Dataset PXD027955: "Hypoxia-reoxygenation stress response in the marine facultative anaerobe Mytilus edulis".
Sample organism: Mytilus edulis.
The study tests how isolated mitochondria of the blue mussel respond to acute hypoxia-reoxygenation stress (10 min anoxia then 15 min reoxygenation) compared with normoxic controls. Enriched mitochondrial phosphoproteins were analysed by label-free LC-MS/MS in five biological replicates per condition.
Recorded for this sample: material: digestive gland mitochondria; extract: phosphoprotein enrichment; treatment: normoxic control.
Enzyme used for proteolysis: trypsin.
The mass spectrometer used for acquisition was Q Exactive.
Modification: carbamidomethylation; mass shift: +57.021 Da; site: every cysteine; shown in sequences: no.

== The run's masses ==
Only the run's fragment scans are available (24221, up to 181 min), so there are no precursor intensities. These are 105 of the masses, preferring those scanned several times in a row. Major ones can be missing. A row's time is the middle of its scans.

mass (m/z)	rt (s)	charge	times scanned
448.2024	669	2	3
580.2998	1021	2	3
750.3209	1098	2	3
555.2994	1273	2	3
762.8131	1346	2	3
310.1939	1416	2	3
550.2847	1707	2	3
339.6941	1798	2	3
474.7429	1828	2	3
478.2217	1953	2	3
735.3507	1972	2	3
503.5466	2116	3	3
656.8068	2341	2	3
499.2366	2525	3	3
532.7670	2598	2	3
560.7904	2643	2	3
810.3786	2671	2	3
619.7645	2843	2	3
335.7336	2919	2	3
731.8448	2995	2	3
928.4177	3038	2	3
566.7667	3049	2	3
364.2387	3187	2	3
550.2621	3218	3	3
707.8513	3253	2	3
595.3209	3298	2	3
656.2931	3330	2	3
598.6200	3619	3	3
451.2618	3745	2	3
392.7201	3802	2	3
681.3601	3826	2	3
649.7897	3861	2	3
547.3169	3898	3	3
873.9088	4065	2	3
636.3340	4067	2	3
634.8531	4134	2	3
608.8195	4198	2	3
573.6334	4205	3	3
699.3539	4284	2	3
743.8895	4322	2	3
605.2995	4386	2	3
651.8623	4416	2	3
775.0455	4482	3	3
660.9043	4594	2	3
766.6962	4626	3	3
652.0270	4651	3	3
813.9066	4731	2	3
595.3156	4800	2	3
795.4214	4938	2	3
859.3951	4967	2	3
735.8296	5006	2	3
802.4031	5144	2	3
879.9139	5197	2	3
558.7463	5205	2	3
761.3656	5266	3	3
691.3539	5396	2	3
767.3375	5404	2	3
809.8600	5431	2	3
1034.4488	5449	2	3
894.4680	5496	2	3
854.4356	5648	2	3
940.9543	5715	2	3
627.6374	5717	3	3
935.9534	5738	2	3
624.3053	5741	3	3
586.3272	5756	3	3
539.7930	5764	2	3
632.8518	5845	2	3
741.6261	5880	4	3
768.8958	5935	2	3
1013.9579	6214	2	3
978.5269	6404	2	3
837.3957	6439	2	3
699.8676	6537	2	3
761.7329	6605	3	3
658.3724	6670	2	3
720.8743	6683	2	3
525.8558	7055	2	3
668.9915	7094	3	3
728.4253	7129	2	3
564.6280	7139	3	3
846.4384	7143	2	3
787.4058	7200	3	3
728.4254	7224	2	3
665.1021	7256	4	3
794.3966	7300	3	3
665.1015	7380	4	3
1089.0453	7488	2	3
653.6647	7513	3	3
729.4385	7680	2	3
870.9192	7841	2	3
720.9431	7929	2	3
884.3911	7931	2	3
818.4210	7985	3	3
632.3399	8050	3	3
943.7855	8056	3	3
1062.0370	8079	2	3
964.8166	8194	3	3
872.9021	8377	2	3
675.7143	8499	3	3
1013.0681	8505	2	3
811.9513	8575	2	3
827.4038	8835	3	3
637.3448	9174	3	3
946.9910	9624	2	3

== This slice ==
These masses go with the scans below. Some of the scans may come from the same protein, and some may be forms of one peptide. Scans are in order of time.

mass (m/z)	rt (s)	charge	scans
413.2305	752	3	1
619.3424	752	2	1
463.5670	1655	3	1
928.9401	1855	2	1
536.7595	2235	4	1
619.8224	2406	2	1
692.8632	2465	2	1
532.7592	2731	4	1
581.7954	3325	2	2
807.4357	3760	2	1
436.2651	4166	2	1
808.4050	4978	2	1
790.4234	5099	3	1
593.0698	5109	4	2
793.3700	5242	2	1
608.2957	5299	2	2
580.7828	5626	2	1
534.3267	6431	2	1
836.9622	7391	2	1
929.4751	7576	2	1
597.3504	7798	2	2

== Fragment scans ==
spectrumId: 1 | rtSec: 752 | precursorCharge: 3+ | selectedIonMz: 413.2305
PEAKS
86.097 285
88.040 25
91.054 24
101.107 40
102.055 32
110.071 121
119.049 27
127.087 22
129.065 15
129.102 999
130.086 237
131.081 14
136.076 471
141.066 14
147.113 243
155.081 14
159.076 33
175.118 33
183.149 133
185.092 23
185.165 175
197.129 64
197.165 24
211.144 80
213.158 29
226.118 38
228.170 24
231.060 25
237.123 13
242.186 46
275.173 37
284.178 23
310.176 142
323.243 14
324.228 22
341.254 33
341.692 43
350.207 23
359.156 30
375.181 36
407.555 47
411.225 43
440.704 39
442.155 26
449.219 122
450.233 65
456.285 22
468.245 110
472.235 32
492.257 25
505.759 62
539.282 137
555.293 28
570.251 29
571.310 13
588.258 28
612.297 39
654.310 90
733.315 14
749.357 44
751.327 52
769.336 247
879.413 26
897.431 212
Top hit: KVIKDDAGTYK 99%
From: NCAM (MEDL_9544, A0A8S3QLI7)
Assignments: immonium L/I at 86.097 | immonium D at 88.040 | a1 at 101.107 | internal AG at 129.065 | y1-H2O at 129.102 | y1-NH3 at 130.086 | internal GT-CO at 131.081 | immonium Y at 136.076 | internal GT-H2O at 141.066 | y1 at 147.113 | internal GT at 159.076 | internal VI-CO at 185.165 | b2-NH3 at 211.144 | internal VI at 213.158 | b2 at 228.170 | internal DD at 231.060 | internal IK at 242.186 | b5-NH3++ at 284.178 | y2 at 310.176 | b3-H2O at 323.243 | b3-NH3 at 324.228 | b3 at 341.254 | b6-NH3++ at 341.692 | b6++ at 350.207 | internal KDD at 359.156 | precursor-NH3+++ at 407.555 | y3 at 411.225 | y8-NH3++ at 440.704 | y8++ at 449.219 | y4-H2O at 450.233 | y4 at 468.245 | y9++ at 505.759 | y5 at 539.282 | y10++ at 555.293 | y6 at 654.310 | y7-H2O at 751.327 | y7 at 769.336 | y8-H2O at 879.413 | y8 at 897.431

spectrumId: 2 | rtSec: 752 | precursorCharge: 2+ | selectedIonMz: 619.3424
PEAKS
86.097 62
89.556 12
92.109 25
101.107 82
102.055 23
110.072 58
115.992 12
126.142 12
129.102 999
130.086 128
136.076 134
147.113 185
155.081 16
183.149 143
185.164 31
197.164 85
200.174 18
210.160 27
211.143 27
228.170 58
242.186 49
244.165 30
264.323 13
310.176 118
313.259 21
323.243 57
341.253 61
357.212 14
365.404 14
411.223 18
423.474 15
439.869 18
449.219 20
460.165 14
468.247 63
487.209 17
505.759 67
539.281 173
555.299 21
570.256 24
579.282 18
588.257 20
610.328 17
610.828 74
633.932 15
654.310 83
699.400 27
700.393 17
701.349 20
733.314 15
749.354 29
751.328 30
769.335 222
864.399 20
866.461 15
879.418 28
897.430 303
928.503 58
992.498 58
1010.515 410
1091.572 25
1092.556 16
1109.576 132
The same neutral mass as scan 1, in a different charge state and at about the same time. Shared peaks include scan 1's y4, y5, y6, y7, y8, y8++, y9++ and y10++.
Top hit: KVIKDDAGTYK 99%
From: NCAM (MEDL_9544, A0A8S3QLI7)
Assignments: immonium L/I at 86.097 | a1 at 101.107 | y1-H2O at 129.102 | y1-NH3 at 130.086 | immonium Y at 136.076 | y1 at 147.113 | a2 at 200.174 | b2-H2O at 210.160 | b2-NH3 at 211.143 | b2 at 228.170 | internal IK at 242.186 | y2 at 310.176 | a3 at 313.259 | b3-H2O at 323.243 | b3 at 341.253 | internal IKD at 357.212 | y3 at 411.223 | y8++ at 449.219 | y4 at 468.247 | y9++ at 505.759 | y5 at 539.281 | y10++ at 555.299 | precursor-H2O++ at 610.328 | precursor-NH3++ at 610.828 | y6 at 654.310 | b6 at 699.400 | y7-H2O at 751.328 | y7 at 769.335 | y8-H2O at 879.418 | y8 at 897.430 | b9 at 928.503 | y9-H2O at 992.498 | y9 at 1010.515 | b10 at 1091.572 | y10-NH3 at 1092.556 | y10 at 1109.576

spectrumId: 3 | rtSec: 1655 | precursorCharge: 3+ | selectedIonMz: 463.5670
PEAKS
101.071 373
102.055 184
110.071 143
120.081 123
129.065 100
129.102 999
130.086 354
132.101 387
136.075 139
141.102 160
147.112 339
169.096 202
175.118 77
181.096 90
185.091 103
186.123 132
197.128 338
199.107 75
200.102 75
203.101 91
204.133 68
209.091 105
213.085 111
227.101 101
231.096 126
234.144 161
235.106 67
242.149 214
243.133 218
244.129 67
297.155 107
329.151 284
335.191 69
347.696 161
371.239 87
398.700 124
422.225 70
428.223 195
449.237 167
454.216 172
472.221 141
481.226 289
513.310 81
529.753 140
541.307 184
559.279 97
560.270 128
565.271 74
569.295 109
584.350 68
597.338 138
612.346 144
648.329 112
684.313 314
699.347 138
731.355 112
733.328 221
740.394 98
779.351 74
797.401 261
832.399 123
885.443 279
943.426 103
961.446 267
Top hit: KDKTEETEPAQI 99%
From: Choline transporter-like protein (MEDL_39731, A0A8S3TC62)
Assignments: immonium Q at 101.071 | immonium E at 102.055 | y1 at 132.101 | b2-NH3 at 227.101 | y2-H2O at 242.149 | y2-NH3 at 243.133 | b2 at 244.129 | b8-H2O++ at 472.221 | b8++ at 481.226 | b9++ at 529.753 | b10++ at 565.271 | b6 at 731.355 | b7 at 832.399 | b8-H2O at 943.426 | b8 at 961.446
Likely interfering peptide: GRDVIAQAQSGTGK, charge 3, m/z 463.25; its peaks: y1 at 147.112 | y2 at 204.133 | b4 at 428.223 | y5 at 449.237 | b5 at 541.307 | b6 at 612.346 | y7 at 648.329

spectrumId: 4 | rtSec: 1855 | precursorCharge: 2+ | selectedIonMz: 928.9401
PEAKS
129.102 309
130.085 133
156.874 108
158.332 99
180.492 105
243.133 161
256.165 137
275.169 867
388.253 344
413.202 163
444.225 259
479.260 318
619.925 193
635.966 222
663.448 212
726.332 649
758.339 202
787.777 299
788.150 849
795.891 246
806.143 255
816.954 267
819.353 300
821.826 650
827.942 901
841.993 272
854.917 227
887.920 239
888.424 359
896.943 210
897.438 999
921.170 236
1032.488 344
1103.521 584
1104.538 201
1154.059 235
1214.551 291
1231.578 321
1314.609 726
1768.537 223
Top hit: EIVHM[Oxidation]QAGQCGNQIGAK 99%
From: Tubulin beta chain (MEDL_13752, A0A8S3QW63)
Assignments: y1-H2O at 129.102 | y1-NH3 at 130.085 | b2 at 243.133 | y3 at 275.169 | y4 at 388.253 | b4 at 479.260 | y14++ at 758.339 | precursor-CH4SO++ at 896.943 | y10 at 1032.488 | y11 at 1103.521 | y12-NH3 at 1214.551 | y12 at 1231.578 | y13-CH4SO at 1314.609

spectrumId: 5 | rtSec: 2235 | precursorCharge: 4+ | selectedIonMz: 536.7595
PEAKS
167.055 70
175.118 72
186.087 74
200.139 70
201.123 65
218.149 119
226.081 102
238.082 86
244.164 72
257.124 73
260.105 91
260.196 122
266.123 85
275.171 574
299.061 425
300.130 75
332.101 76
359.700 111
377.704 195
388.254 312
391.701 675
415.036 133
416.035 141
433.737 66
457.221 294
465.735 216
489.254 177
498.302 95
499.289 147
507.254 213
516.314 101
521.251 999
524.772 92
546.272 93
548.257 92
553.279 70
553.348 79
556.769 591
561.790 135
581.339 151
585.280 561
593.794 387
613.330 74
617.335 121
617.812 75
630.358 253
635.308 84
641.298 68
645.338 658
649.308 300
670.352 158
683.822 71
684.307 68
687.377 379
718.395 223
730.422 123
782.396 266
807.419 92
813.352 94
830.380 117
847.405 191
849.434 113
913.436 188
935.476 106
Top hit: M[Oxidation]REIVHMQAGQCGNQIGAK 99%
From: Tubulin beta chain (MEDL_13752, A0A8S3QW63)
Assignments: internal GQ at 186.087 | y2-H2O at 200.139 | y2-NH3 at 201.123 | y2 at 218.149 | internal QAG at 257.124 | internal MQ at 260.105 | y3 at 275.171 | internal GNQ at 300.130 | internal CGN at 332.101 | y4 at 388.254 | b6++ at 391.701 | b7++ at 457.221 | internal REIV at 498.302 | y5-NH3 at 499.289 | y5 at 516.314 | b8++ at 521.251 | b4 at 546.272 | b9-NH3++ at 548.257 | b9++ at 556.769 | b5-CH4SO at 581.339 | b10++ at 585.280 | y6-NH3 at 613.330 | y6 at 630.358 | b5 at 645.338 | b11++ at 649.308 | y7-NH3 at 670.352 | y7 at 687.377 | b6-CH4SO at 718.395 | b6 at 782.396 | y8-NH3 at 830.380 | y8 at 847.405 | b7-CH4SO at 849.434 | b7 at 913.436

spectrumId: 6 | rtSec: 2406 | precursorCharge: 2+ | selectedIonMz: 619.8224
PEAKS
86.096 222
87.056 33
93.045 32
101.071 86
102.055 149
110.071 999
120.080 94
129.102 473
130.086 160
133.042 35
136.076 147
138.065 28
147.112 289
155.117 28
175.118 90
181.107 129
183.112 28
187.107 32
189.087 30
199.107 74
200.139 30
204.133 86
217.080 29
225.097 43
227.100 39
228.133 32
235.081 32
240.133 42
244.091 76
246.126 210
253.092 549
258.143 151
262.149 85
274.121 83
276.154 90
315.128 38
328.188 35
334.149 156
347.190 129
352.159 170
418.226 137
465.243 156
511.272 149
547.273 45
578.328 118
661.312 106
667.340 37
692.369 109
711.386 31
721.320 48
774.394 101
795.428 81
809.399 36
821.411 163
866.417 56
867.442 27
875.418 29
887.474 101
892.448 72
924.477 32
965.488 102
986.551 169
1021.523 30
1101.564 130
Top hit: HDVLLNEAAEK 99%
From: PITPNM (MEDL_4250, A0A8S3PXR3)
Assignments: immonium L/I at 86.096 | immonium N at 87.056 | immonium E at 102.055 | immonium H at 110.071 | y1-H2O at 129.102 | y1-NH3 at 130.086 | y1 at 147.112 | internal LN-CO at 200.139 | a2 at 225.097 | internal LN at 228.133 | b2-H2O at 235.081 | internal NE at 244.091 | b2 at 253.092 | y2-H2O at 258.143 | y2 at 276.154 | internal NEA at 315.128 | internal DVL at 328.188 | b3-H2O at 334.149 | y3 at 347.190 | b3 at 352.159 | y4 at 418.226 | b4 at 465.243 | y5 at 547.273 | b5 at 578.328 | y6 at 661.312 | b6 at 692.369 | y7 at 774.394 | b7 at 821.411 | b8-NH3 at 875.418 | y8 at 887.474 | b8 at 892.448 | y9 at 986.551 | y10 at 1101.564

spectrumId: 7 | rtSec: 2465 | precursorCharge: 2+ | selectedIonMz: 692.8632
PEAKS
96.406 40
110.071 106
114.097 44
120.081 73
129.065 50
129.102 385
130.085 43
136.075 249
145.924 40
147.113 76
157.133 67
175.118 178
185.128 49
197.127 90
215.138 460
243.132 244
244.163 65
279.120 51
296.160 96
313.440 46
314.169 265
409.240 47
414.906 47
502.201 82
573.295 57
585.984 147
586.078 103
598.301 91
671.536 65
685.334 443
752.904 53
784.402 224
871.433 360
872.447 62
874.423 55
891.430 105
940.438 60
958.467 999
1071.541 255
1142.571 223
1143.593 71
Top hit: EIAISSVSGHGTAR 99%
From: Beta-lactamase-related domain-containing protein (MEDL_6262, A0A8S3Q8Y1)
Assignments: immonium H at 110.071 | internal IA-CO at 157.133 | y1 at 175.118 | internal IA at 185.128 | a2 at 215.138 | b2 at 243.132 | b3-H2O at 296.160 | b3 at 314.169 | b4-H2O at 409.240 | y6 at 598.301 | y7 at 685.334 | y8 at 784.402 | y9 at 871.433 | y10 at 958.467 | y11 at 1071.541

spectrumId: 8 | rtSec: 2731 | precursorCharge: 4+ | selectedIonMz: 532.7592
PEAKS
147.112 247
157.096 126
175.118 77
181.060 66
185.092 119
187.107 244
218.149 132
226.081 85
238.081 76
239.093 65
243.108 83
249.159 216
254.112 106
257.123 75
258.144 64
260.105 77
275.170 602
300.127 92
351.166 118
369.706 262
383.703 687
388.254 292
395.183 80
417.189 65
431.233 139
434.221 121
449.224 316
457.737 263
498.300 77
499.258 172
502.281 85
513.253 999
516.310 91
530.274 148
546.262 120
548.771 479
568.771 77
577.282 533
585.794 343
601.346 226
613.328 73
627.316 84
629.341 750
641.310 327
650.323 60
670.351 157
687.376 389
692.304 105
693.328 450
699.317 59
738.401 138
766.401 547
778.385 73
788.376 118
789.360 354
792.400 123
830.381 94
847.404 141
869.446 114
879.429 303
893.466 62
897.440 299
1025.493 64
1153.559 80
Against scan 5, the neutral mass is about 16.00 Da lighter. Recurring here: scan 5's y2, y3, y4, y5, y7 and y8. Shifted by that mass, divided by the ion's charge: that scan's b4 to 530.274, b5 to 629.341, b6 to 766.401, b6++ to 383.703, b7 to 897.440.
Top hit: MREIVHMQAGQCGNQIGAK 99%
From: Tubulin beta chain (MEDL_13752, A0A8S3QW63)
Assignments: y1 at 147.112 | y2 at 218.149 | internal NQ at 243.108 | internal QAG at 257.123 | y3-NH3 at 258.144 | internal MQ at 260.105 | y3 at 275.170 | internal GNQ at 300.127 | b6++ at 383.703 | y4 at 388.254 | b3 at 417.189 | b7++ at 449.224 | internal REIV at 498.300 | a4 at 502.281 | b8++ at 513.253 | y5 at 516.310 | b4 at 530.274 | b9++ at 548.771 | b10-NH3++ at 568.771 | b10++ at 577.282 | a5 at 601.346 | y6-NH3 at 613.328 | b5 at 629.341 | b11++ at 641.310 | y7-NH3 at 670.351 | y7 at 687.376 | a6 at 738.401 | b6 at 766.401 | y8-NH3 at 830.381 | y8 at 847.404 | a7 at 869.446 | b7-H2O at 879.429 | b7 at 897.440 | b8 at 1025.493 | b10 at 1153.559

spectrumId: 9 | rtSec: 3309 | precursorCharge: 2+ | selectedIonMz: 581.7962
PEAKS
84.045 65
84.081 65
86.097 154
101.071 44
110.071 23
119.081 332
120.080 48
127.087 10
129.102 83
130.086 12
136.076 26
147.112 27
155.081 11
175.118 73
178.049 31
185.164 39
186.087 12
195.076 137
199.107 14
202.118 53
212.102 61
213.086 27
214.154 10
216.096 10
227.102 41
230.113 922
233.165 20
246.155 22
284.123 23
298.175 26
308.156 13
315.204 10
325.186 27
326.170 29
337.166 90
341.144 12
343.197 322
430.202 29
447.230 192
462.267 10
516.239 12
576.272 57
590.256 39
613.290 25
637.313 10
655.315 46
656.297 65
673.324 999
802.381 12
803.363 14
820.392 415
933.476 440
Top hit: TQLFPEGGSAR 99%
From: NCAM (MEDL_9544, A0A8S3QLI7)
Assignments: immonium E-H2O at 84.045 | immonium L/I at 86.097 | immonium Q at 101.071 | immonium F at 120.080 | y1 at 175.118 | internal PE-CO at 199.107 | a2 at 202.118 | b2-H2O at 212.102 | b2-NH3 at 213.086 | internal GSA at 216.096 | internal PE at 227.102 | b2 at 230.113 | y2 at 246.155 | internal PEG at 284.123 | a3 at 315.204 | b3-H2O at 325.186 | b3-NH3 at 326.170 | y7++ at 337.166 | internal PEGG at 341.144 | b3 at 343.197 | y5-NH3 at 430.202 | y5 at 447.230 | y6 at 576.272 | y7-H2O at 655.315 | y7-NH3 at 656.297 | y7 at 673.324 | y8-H2O at 802.381 | y8-NH3 at 803.363 | y8 at 820.392 | y9 at 933.476

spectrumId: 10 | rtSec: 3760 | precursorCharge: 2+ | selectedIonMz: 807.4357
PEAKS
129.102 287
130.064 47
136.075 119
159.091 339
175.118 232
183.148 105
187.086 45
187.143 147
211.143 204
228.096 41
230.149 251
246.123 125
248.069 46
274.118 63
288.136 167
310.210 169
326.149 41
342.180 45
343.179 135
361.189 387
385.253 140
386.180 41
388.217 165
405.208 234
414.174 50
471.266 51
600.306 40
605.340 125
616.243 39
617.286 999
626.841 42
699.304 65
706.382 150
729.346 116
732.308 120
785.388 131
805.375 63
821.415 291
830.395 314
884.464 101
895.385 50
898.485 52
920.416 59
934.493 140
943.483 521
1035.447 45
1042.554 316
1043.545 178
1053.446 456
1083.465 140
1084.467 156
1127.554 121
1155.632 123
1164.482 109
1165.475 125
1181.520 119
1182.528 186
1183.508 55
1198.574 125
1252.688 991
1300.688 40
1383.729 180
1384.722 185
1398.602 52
Top hit: TKMPLVITEEQAPR selected as M+1 99%
From: NCAM (MEDL_9544, A0A8S3QLI7)
Assignments: y1 at 175.118 | b2 at 230.149 | internal PLV at 310.210 | b3-H2O at 343.179 | b3 at 361.189 | y4 at 471.266 | y5 at 600.306 | y11++ at 626.841 | y6 at 729.346 | y7 at 830.395 | y8 at 943.483 | y9 at 1042.554 | y10 at 1155.632 | y11 at 1252.688 | y12 at 1383.729 | y12 iso1 at 1384.722

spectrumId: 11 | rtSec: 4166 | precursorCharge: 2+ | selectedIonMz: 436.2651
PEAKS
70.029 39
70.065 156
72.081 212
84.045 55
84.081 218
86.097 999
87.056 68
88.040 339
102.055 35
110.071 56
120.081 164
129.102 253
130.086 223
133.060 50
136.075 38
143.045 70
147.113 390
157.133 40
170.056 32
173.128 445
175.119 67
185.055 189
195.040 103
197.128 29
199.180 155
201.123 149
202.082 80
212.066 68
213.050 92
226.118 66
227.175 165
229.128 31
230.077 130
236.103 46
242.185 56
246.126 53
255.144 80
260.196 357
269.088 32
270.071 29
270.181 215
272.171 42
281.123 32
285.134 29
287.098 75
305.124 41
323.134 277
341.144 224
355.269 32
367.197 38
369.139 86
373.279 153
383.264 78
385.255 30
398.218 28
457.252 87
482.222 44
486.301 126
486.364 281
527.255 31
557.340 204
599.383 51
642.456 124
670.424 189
Top hit: DNGVLIIK 99%
From: NCAM (MEDL_9544, A0A8S3QLI7)
Assignments: immonium V at 72.081 | immonium K-NH3 at 84.081 | immonium L/I at 86.097 | immonium N at 87.056 | a1 at 88.040 | y1-H2O at 129.102 | y1-NH3 at 130.086 | y1 at 147.113 | internal LI-CO at 199.180 | a2 at 202.082 | b2-H2O at 212.066 | b2-NH3 at 213.050 | internal LI at 227.175 | b2 at 230.077 | y2-H2O at 242.185 | y2 at 260.196 | b3-H2O at 269.088 | b3-NH3 at 270.071 | internal GVL at 270.181 | b3 at 287.098 | y3-H2O at 355.269 | b4-NH3 at 369.139 | y3 at 373.279 | internal GVLI at 383.264 | b5-NH3 at 482.222 | y4 at 486.364 | y6 at 642.456

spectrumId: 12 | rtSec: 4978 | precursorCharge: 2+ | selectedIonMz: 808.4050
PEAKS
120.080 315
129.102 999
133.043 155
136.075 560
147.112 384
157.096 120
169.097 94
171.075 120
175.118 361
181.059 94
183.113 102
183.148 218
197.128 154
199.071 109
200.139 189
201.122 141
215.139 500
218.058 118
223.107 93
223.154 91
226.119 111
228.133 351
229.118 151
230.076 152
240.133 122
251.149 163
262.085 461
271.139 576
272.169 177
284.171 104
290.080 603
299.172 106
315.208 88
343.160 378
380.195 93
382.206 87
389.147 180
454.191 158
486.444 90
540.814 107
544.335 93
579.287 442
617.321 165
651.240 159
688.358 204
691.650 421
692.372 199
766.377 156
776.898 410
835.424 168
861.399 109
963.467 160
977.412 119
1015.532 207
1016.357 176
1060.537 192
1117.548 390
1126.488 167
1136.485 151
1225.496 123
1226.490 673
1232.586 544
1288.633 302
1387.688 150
Top hit: GVNLDGPQFANLNEK 99%
From: Ig-like domain-containing protein (MEDL_69170, A0A8S3VJQ7)
Assignments: immonium F at 120.080 | a2 at 129.102 | y1 at 147.112 | b2 at 157.096 | b3 at 271.139 | internal ANL at 299.172 | internal NLD at 343.160 | y5 at 617.321 | y6 at 688.358 | y7 at 835.424 | y9 at 1060.537 | y10 at 1117.548 | y11 at 1232.586

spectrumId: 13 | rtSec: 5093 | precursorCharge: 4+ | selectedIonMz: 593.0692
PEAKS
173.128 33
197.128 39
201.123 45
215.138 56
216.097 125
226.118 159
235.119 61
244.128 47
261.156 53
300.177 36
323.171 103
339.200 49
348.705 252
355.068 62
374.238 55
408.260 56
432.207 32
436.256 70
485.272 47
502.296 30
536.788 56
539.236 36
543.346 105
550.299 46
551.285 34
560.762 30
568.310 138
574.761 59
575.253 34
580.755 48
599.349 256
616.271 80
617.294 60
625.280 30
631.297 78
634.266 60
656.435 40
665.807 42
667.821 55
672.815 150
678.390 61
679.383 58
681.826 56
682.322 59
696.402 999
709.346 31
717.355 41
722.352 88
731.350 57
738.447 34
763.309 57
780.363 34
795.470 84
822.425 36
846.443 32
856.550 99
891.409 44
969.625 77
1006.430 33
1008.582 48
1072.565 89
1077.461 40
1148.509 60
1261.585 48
Top hit: STDKSDEKDAALTVLVPPQINK 99%
From: NCAM (MEDL_9544, A0A8S3QLI7)
Assignments: internal TV-CO at 173.128 | internal VP at 197.128 | internal TV at 201.123 | internal LT at 215.138 | internal PQ at 226.118 | y2-NH3 at 244.128 | y2 at 261.156 | y5++ at 300.177 | internal PPQ at 323.171 | internal PQI at 339.200 | y6++ at 348.705 | y3 at 374.238 | b4 at 432.207 | internal PPQI at 436.256 | y4-NH3 at 485.272 | y4 at 502.296 | b10++ at 539.236 | internal PPQIN at 550.299 | b11++ at 574.761 | y5 at 599.349 | b12++ at 631.297 | b6 at 634.266 | b13-H2O++ at 672.815 | b13++ at 681.826 | b13++ iso1 at 682.322 | y6 at 696.402 | b14-H2O++ at 722.352 | b14++ at 731.350 | b7 at 763.309 | y7 at 795.470 | b8 at 891.409 | b9 at 1006.430 | b10 at 1077.461 | b11 at 1148.509 | b12 at 1261.585

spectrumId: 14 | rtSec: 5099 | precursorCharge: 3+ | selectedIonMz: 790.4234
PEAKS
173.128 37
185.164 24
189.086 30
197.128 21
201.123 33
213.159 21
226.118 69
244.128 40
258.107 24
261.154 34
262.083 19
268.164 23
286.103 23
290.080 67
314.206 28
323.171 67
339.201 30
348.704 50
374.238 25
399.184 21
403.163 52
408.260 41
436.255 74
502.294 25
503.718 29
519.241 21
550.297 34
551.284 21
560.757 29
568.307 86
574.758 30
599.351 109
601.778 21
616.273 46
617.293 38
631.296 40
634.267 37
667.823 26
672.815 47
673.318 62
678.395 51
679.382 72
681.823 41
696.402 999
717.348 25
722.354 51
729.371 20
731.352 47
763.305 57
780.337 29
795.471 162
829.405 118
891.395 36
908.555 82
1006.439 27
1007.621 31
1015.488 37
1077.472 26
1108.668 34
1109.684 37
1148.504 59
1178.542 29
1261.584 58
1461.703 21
The same neutral mass as scan 13, at another charge and at about the same time. The peaks in common include that scan's b14++, y2, y3, y4, y5, y6, y6++ and y7.
Top hit: STDKSDEKDAALTVLVPPQINK 99%
From: NCAM (MEDL_9544, A0A8S3QLI7)
Assignments: internal TV-CO at 173.128 | internal VL-CO at 185.164 | b2 at 189.086 | internal VP at 197.128 | internal TV at 201.123 | internal VL at 213.159 | internal PQ at 226.118 | y2-NH3 at 244.128 | internal DAA at 258.107 | y2 at 261.154 | b3-H2O at 286.103 | internal LTV at 314.206 | internal PPQ at 323.171 | internal PQI at 339.201 | y6++ at 348.704 | y3 at 374.238 | internal PPQI at 436.255 | y4 at 502.294 | b9++ at 503.718 | b5 at 519.241 | internal PPQIN at 550.297 | b11++ at 574.758 | y5 at 599.351 | b12++ at 631.296 | b6 at 634.267 | b13-H2O++ at 672.815 | b13-H2O++ iso1 at 673.318 | y6-NH3 at 679.382 | b13++ at 681.823 | y6 at 696.402 | b14-H2O++ at 722.354 | b14++ at 731.352 | b7 at 763.305 | y7 at 795.471 | b8 at 891.395 | y8 at 908.555 | b9 at 1006.439 | y9 at 1007.621 | b10 at 1077.472 | y10 at 1108.668 | b11 at 1148.504 | b12 at 1261.584 | b14 at 1461.703

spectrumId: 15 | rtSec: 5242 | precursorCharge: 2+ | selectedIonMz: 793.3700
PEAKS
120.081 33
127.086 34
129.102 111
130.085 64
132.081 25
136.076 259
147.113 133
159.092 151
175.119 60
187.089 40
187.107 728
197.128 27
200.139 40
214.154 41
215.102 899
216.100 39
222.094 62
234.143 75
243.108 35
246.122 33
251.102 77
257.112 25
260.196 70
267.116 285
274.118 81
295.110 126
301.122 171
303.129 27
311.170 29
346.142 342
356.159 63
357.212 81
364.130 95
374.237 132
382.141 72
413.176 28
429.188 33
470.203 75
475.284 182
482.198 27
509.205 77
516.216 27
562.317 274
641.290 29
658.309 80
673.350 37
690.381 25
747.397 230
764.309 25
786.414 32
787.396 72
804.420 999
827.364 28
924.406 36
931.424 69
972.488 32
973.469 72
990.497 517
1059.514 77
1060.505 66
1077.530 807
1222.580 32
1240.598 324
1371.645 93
Top hit: DVMYSWGGQSTNIK 99%
From: NCAM (MEDL_9544, A0A8S3QLI7)
Assignments: y1-H2O at 129.102 | y1-NH3 at 130.085 | immonium Y at 136.076 | y1 at 147.113 | immonium W at 159.092 | a2 at 187.107 | b2 at 215.102 | internal QS at 216.100 | internal GGQ at 243.108 | internal SW-CO at 246.122 | internal YS at 251.102 | y2 at 260.196 | internal MY-CO at 267.116 | internal SW at 274.118 | internal MY at 295.110 | internal STN at 303.129 | b3 at 346.142 | y3-NH3 at 357.212 | internal MYS-H2O at 364.130 | y3 at 374.237 | internal MYS at 382.141 | internal WGGQ at 429.188 | y4 at 475.284 | b4 at 509.205 | y5 at 562.317 | y6-NH3 at 673.350 | y6 at 690.381 | y7 at 747.397 | b6-H2O at 764.309 | y8-H2O at 786.414 | y8-NH3 at 787.396 | y8 at 804.420 | y9-H2O at 972.488 | y9-NH3 at 973.469 | y9 at 990.497 | y10-H2O at 1059.514 | y10-NH3 at 1060.505 | y10 at 1077.530 | y11-H2O at 1222.580 | y11 at 1240.598

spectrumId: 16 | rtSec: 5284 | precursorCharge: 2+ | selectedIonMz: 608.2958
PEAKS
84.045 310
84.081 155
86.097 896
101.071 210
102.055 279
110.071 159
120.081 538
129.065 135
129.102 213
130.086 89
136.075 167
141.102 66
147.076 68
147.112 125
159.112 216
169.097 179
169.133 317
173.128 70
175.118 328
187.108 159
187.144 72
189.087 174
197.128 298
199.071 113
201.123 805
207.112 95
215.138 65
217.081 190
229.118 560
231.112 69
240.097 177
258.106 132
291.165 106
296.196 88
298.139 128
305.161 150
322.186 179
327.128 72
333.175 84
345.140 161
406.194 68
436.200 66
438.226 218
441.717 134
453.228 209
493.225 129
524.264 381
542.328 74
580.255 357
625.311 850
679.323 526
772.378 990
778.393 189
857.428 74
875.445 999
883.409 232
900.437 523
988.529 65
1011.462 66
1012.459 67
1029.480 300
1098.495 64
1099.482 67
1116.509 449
Top hit: VSEQFTAMFR 99%
From: Tubulin beta chain (MEDL_13752, A0A8S3QW63)
Assignments: immonium E-H2O at 84.045 | immonium Q at 101.071 | immonium E at 102.055 | immonium F at 120.081 | a2 at 159.112 | b2-H2O at 169.097 | y1 at 175.118 | b2 at 187.108 | internal SE-CO at 189.087 | internal SE-H2O at 199.071 | internal SE at 217.081 | internal EQ-H2O at 240.097 | internal EQ at 258.106 | b3-H2O at 298.139 | y2-NH3 at 305.161 | y2 at 322.186 | internal SEQ-H2O at 327.128 | internal SEQ at 345.140 | y3-NH3 at 436.200 | y7-H2O++ at 441.717 | y3 at 453.228 | y4 at 524.264 | y5 at 625.311 | y6 at 772.378 | y7-NH3 at 883.409 | y7 at 900.437 | y8-H2O at 1011.462 | y8-NH3 at 1012.459 | y8 at 1029.480 | y9-H2O at 1098.495 | y9-NH3 at 1099.482 | y9 at 1116.509
Likely interfering peptide: DLLPVVSSDSGK, charge 2, m/z 608.82; its peaks: y1 at 147.112 | b2 at 229.118 | y3 at 291.165 | y4 at 406.194 | y5 at 493.225 | y6 at 580.255 | y7 at 679.323 | y8 at 778.393 | y9 at 875.445 | y10 at 988.529

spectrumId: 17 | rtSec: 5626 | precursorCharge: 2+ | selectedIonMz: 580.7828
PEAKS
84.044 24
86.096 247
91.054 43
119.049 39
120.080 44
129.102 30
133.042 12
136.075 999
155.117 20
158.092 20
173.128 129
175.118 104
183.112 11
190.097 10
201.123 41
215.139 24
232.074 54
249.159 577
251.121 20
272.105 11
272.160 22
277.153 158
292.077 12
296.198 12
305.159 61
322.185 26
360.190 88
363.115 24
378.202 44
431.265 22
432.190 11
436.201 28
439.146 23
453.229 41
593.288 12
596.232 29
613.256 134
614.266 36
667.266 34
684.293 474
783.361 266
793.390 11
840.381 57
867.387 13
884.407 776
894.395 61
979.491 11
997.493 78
Top hit: YLTVACMFR 99%
From: Tubulin beta chain (MEDL_13752, A0A8S3QW63)
Assignments: immonium L/I at 86.096 | immonium F at 120.080 | immonium C(cam) at 133.042 | immonium Y at 136.075 | y1-NH3 at 158.092 | internal TV-CO at 173.128 | y1 at 175.118 | internal TV-H2O at 183.112 | internal TV at 201.123 | internal LT at 215.139 | internal AC at 232.074 | a2 at 249.159 | internal TVA at 272.160 | b2 at 277.153 | internal CM at 292.077 | y2-NH3 at 305.159 | y2 at 322.185 | b3-H2O at 360.190 | internal ACM at 363.115 | b3 at 378.202 | internal TVAC at 432.190 | y3-NH3 at 436.201 | internal CMF at 439.146 | y3 at 453.229 | y4-NH3 at 596.232 | y4 at 613.256 | y5-NH3 at 667.266 | y5 at 684.293 | y6 at 783.361 | y7-NH3 at 867.387 | y7 at 884.407 | y8 at 997.493

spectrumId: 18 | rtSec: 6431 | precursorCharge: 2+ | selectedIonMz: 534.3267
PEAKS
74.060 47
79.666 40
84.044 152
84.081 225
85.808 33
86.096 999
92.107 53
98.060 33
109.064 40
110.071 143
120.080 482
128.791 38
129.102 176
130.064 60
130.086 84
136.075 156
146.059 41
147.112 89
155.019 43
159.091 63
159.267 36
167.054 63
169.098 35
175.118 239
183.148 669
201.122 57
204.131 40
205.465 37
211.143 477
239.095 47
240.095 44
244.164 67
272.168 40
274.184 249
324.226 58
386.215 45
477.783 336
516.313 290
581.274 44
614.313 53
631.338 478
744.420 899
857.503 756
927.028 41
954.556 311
Top hit: IPLLDIEVR 99%
From: Choline transporter-like protein (MEDL_39731, A0A8S3TC62)
Assignments: immonium E-H2O at 84.044 | immonium L/I at 86.096 | y1 at 175.118 | a2 at 183.148 | b2 at 211.143 | y2 at 274.184 | b3 at 324.226 | y8++ at 477.783 | y4 at 516.313 | y5-NH3 at 614.313 | y5 at 631.338 | y6 at 744.420 | y7 at 857.503 | y8 at 954.556

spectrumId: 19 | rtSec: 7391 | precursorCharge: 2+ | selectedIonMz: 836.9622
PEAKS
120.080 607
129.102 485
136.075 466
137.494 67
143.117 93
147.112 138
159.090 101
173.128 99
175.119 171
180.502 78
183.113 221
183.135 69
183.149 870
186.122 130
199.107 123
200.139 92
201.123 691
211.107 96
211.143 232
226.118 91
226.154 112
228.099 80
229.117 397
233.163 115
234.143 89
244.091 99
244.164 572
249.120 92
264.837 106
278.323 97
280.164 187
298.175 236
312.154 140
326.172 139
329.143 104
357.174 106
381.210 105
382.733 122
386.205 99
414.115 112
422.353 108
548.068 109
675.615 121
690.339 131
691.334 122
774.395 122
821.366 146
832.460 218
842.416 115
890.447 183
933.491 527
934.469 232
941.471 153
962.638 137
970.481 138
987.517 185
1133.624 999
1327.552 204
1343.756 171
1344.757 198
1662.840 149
Top hit: EVTPISITFDVNIPK 99%
From: NCAM (MEDL_9544, A0A8S3QLI7)
Assignments: immonium F at 120.080 | y1-H2O at 129.102 | y1 at 147.112 | a2 at 201.123 | b2-H2O at 211.107 | y2-H2O at 226.154 | b2 at 229.117 | y2 at 244.164 | internal VTP-H2O at 280.164 | internal VTP at 298.175 | b3-H2O at 312.154 | internal DVN at 329.143 | y7 at 832.460 | y8 at 933.491 | y10 at 1133.624 | y12 at 1343.756 | y12 iso1 at 1344.757

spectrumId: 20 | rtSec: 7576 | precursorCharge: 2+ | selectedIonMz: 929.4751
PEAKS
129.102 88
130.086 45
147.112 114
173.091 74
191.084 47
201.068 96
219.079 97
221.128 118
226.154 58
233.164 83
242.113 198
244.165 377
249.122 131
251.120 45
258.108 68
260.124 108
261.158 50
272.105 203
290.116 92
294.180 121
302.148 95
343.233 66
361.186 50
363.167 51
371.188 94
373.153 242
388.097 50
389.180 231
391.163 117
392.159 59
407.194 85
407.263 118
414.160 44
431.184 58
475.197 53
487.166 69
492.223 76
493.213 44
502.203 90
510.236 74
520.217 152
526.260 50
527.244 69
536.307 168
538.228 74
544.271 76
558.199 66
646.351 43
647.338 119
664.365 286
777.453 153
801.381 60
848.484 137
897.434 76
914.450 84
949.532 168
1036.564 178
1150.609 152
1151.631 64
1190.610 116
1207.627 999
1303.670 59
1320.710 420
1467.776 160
Top hit: MSATFIGNSTAIQELFK 50%; or MSATFIGNSTAIQEIFK 50%
From: Tubulin beta chain (MEDL_13752, A0A8S3QW63)
Assignments for the leading candidate: y1-H2O at 129.102 | y1-NH3 at 130.086 | y1 at 147.112 | internal AT at 173.091 | a2 at 191.084 | b2-H2O at 201.068 | b2 at 219.079 | internal TF-CO at 221.128 | internal FI-CO at 233.164 | internal SAT-H2O at 242.113 | internal TF at 249.122 | internal QE at 258.108 | internal SAT at 260.124 | internal FI at 261.158 | b3-H2O at 272.105 | b3 at 290.116 | y2 at 294.180 | a4 at 363.167 | b4-H2O at 373.153 | b4 at 391.163 | internal SATF at 407.194 | y3 at 407.263 | a5 at 510.236 | b5-H2O at 520.217 | y4 at 536.307 | b5 at 538.228 | y5-H2O at 646.351 | y5-NH3 at 647.338 | y5 at 664.365 | y6 at 777.453 | y7 at 848.484 | y8 at 949.532 | y9 at 1036.564 | y10 at 1150.609 | y11-NH3 at 1190.610 | y11 at 1207.627 | y12 at 1320.710 | y13 at 1467.776

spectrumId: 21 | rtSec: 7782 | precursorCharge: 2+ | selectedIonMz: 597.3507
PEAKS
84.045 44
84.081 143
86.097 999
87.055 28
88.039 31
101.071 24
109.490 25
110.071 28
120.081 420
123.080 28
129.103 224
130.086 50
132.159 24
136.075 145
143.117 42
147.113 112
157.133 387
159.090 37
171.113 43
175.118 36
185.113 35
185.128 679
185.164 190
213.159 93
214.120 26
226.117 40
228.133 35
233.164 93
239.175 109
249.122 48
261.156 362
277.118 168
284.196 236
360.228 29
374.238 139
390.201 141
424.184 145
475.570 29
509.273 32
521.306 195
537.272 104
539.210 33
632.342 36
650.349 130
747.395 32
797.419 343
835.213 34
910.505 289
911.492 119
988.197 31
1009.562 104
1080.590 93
Top hit: LAVLFEFLNK 99%
From: Choline transporter-like protein (MEDL_39731, A0A8S3TC62)
Assignments: immonium E-H2O at 84.045 | immonium K-NH3 at 84.081 | immonium L/I at 86.097 | immonium N at 87.055 | immonium F at 120.081 | y1-H2O at 129.103 | y1-NH3 at 130.086 | internal AV-CO at 143.117 | y1 at 147.113 | a2 at 157.133 | internal AV at 171.113 | b2 at 185.128 | internal VL-CO at 185.164 | internal VL at 213.159 | internal LN at 228.133 | internal FE-CO at 249.122 | y2 at 261.156 | internal FE at 277.118 | b3 at 284.196 | internal VLF at 360.228 | y3 at 374.238 | internal LFE at 390.201 | internal FEF at 424.184 | y4 at 521.306 | internal LFEF at 537.272 | y5-H2O at 632.342 | y5 at 650.349 | y6 at 797.419 | y7 at 910.505 | y8 at 1009.562

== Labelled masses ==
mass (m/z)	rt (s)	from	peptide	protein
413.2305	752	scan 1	KVIKDDAGTYK	NCAM (A0A8S3QLI7)
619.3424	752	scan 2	KVIKDDAGTYK	NCAM (A0A8S3QLI7)
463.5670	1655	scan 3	KDKTEETEPAQI	Choline transporter-like protein (A0A8S3TC62)
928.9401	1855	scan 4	EIVHM[Oxidation]QAGQCGNQIGAK	Tubulin beta chain (A0A8S3QW63)
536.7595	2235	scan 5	M[Oxidation]REIVHMQAGQCGNQIGAK	Tubulin beta chain (A0A8S3QW63)
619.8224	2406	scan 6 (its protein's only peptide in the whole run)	HDVLLNEAAEK	PITPNM (A0A8S3PXR3) (rests on one peptide)
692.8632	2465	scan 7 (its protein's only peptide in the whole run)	EIAISSVSGHGTAR	Beta-lactamase-related domain-containing protein (A0A8S3Q8Y1) (rests on one peptide)
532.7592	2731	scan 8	MREIVHMQAGQCGNQIGAK	Tubulin beta chain (A0A8S3QW63)
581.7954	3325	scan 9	TQLFPEGGSAR	NCAM (A0A8S3QLI7)
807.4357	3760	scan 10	TKMPLVITEEQAPR selected as M+1	NCAM (A0A8S3QLI7)
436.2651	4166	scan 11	DNGVLIIK	NCAM (A0A8S3QLI7)
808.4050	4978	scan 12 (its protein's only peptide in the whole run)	GVNLDGPQFANLNEK	Ig-like domain-containing protein (A0A8S3VJQ7) (rests on one peptide)
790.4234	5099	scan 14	STDKSDEKDAALTVLVPPQINK	NCAM (A0A8S3QLI7)
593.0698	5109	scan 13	STDKSDEKDAALTVLVPPQINK	NCAM (A0A8S3QLI7)
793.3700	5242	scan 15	DVMYSWGGQSTNIK	NCAM (A0A8S3QLI7)
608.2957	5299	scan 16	VSEQFTAMFR	Tubulin beta chain (A0A8S3QW63)
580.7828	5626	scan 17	YLTVACMFR	Tubulin beta chain (A0A8S3QW63)
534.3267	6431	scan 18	IPLLDIEVR	Choline transporter-like protein (A0A8S3TC62)
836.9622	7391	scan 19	EVTPISITFDVNIPK	NCAM (A0A8S3QLI7)
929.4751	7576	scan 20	MSATFIGNSTAIQELFK (I or L uncertain)	Tubulin beta chain (A0A8S3QW63)
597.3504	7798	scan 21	LAVLFEFLNK	Choline transporter-like protein (A0A8S3TC62)

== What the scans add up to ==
- Scans 1, 2, 9, 10, 11, 13, 14, 15 and 19: 7 peptides of NCAM (MEDL_9544, A0A8S3QLI7). These scans cover residues 109-133, 256-274, 279-300, 409-422 and 513-527 of its 566 residues.
- Scans 3, 18 and 21: 3 peptides of Choline transporter-like protein (MEDL_39731, A0A8S3TC62). These scans cover residues 185-194, 275-283 and 643-654 of its 654 residues.
- Scans 4, 5, 8, 16, 17 and 20: 5 peptides of Tubulin beta chain (MEDL_13752, A0A8S3QW63). These scans cover residues 1-19, 310-318, 363-379 and 381-390 of its 446 residues.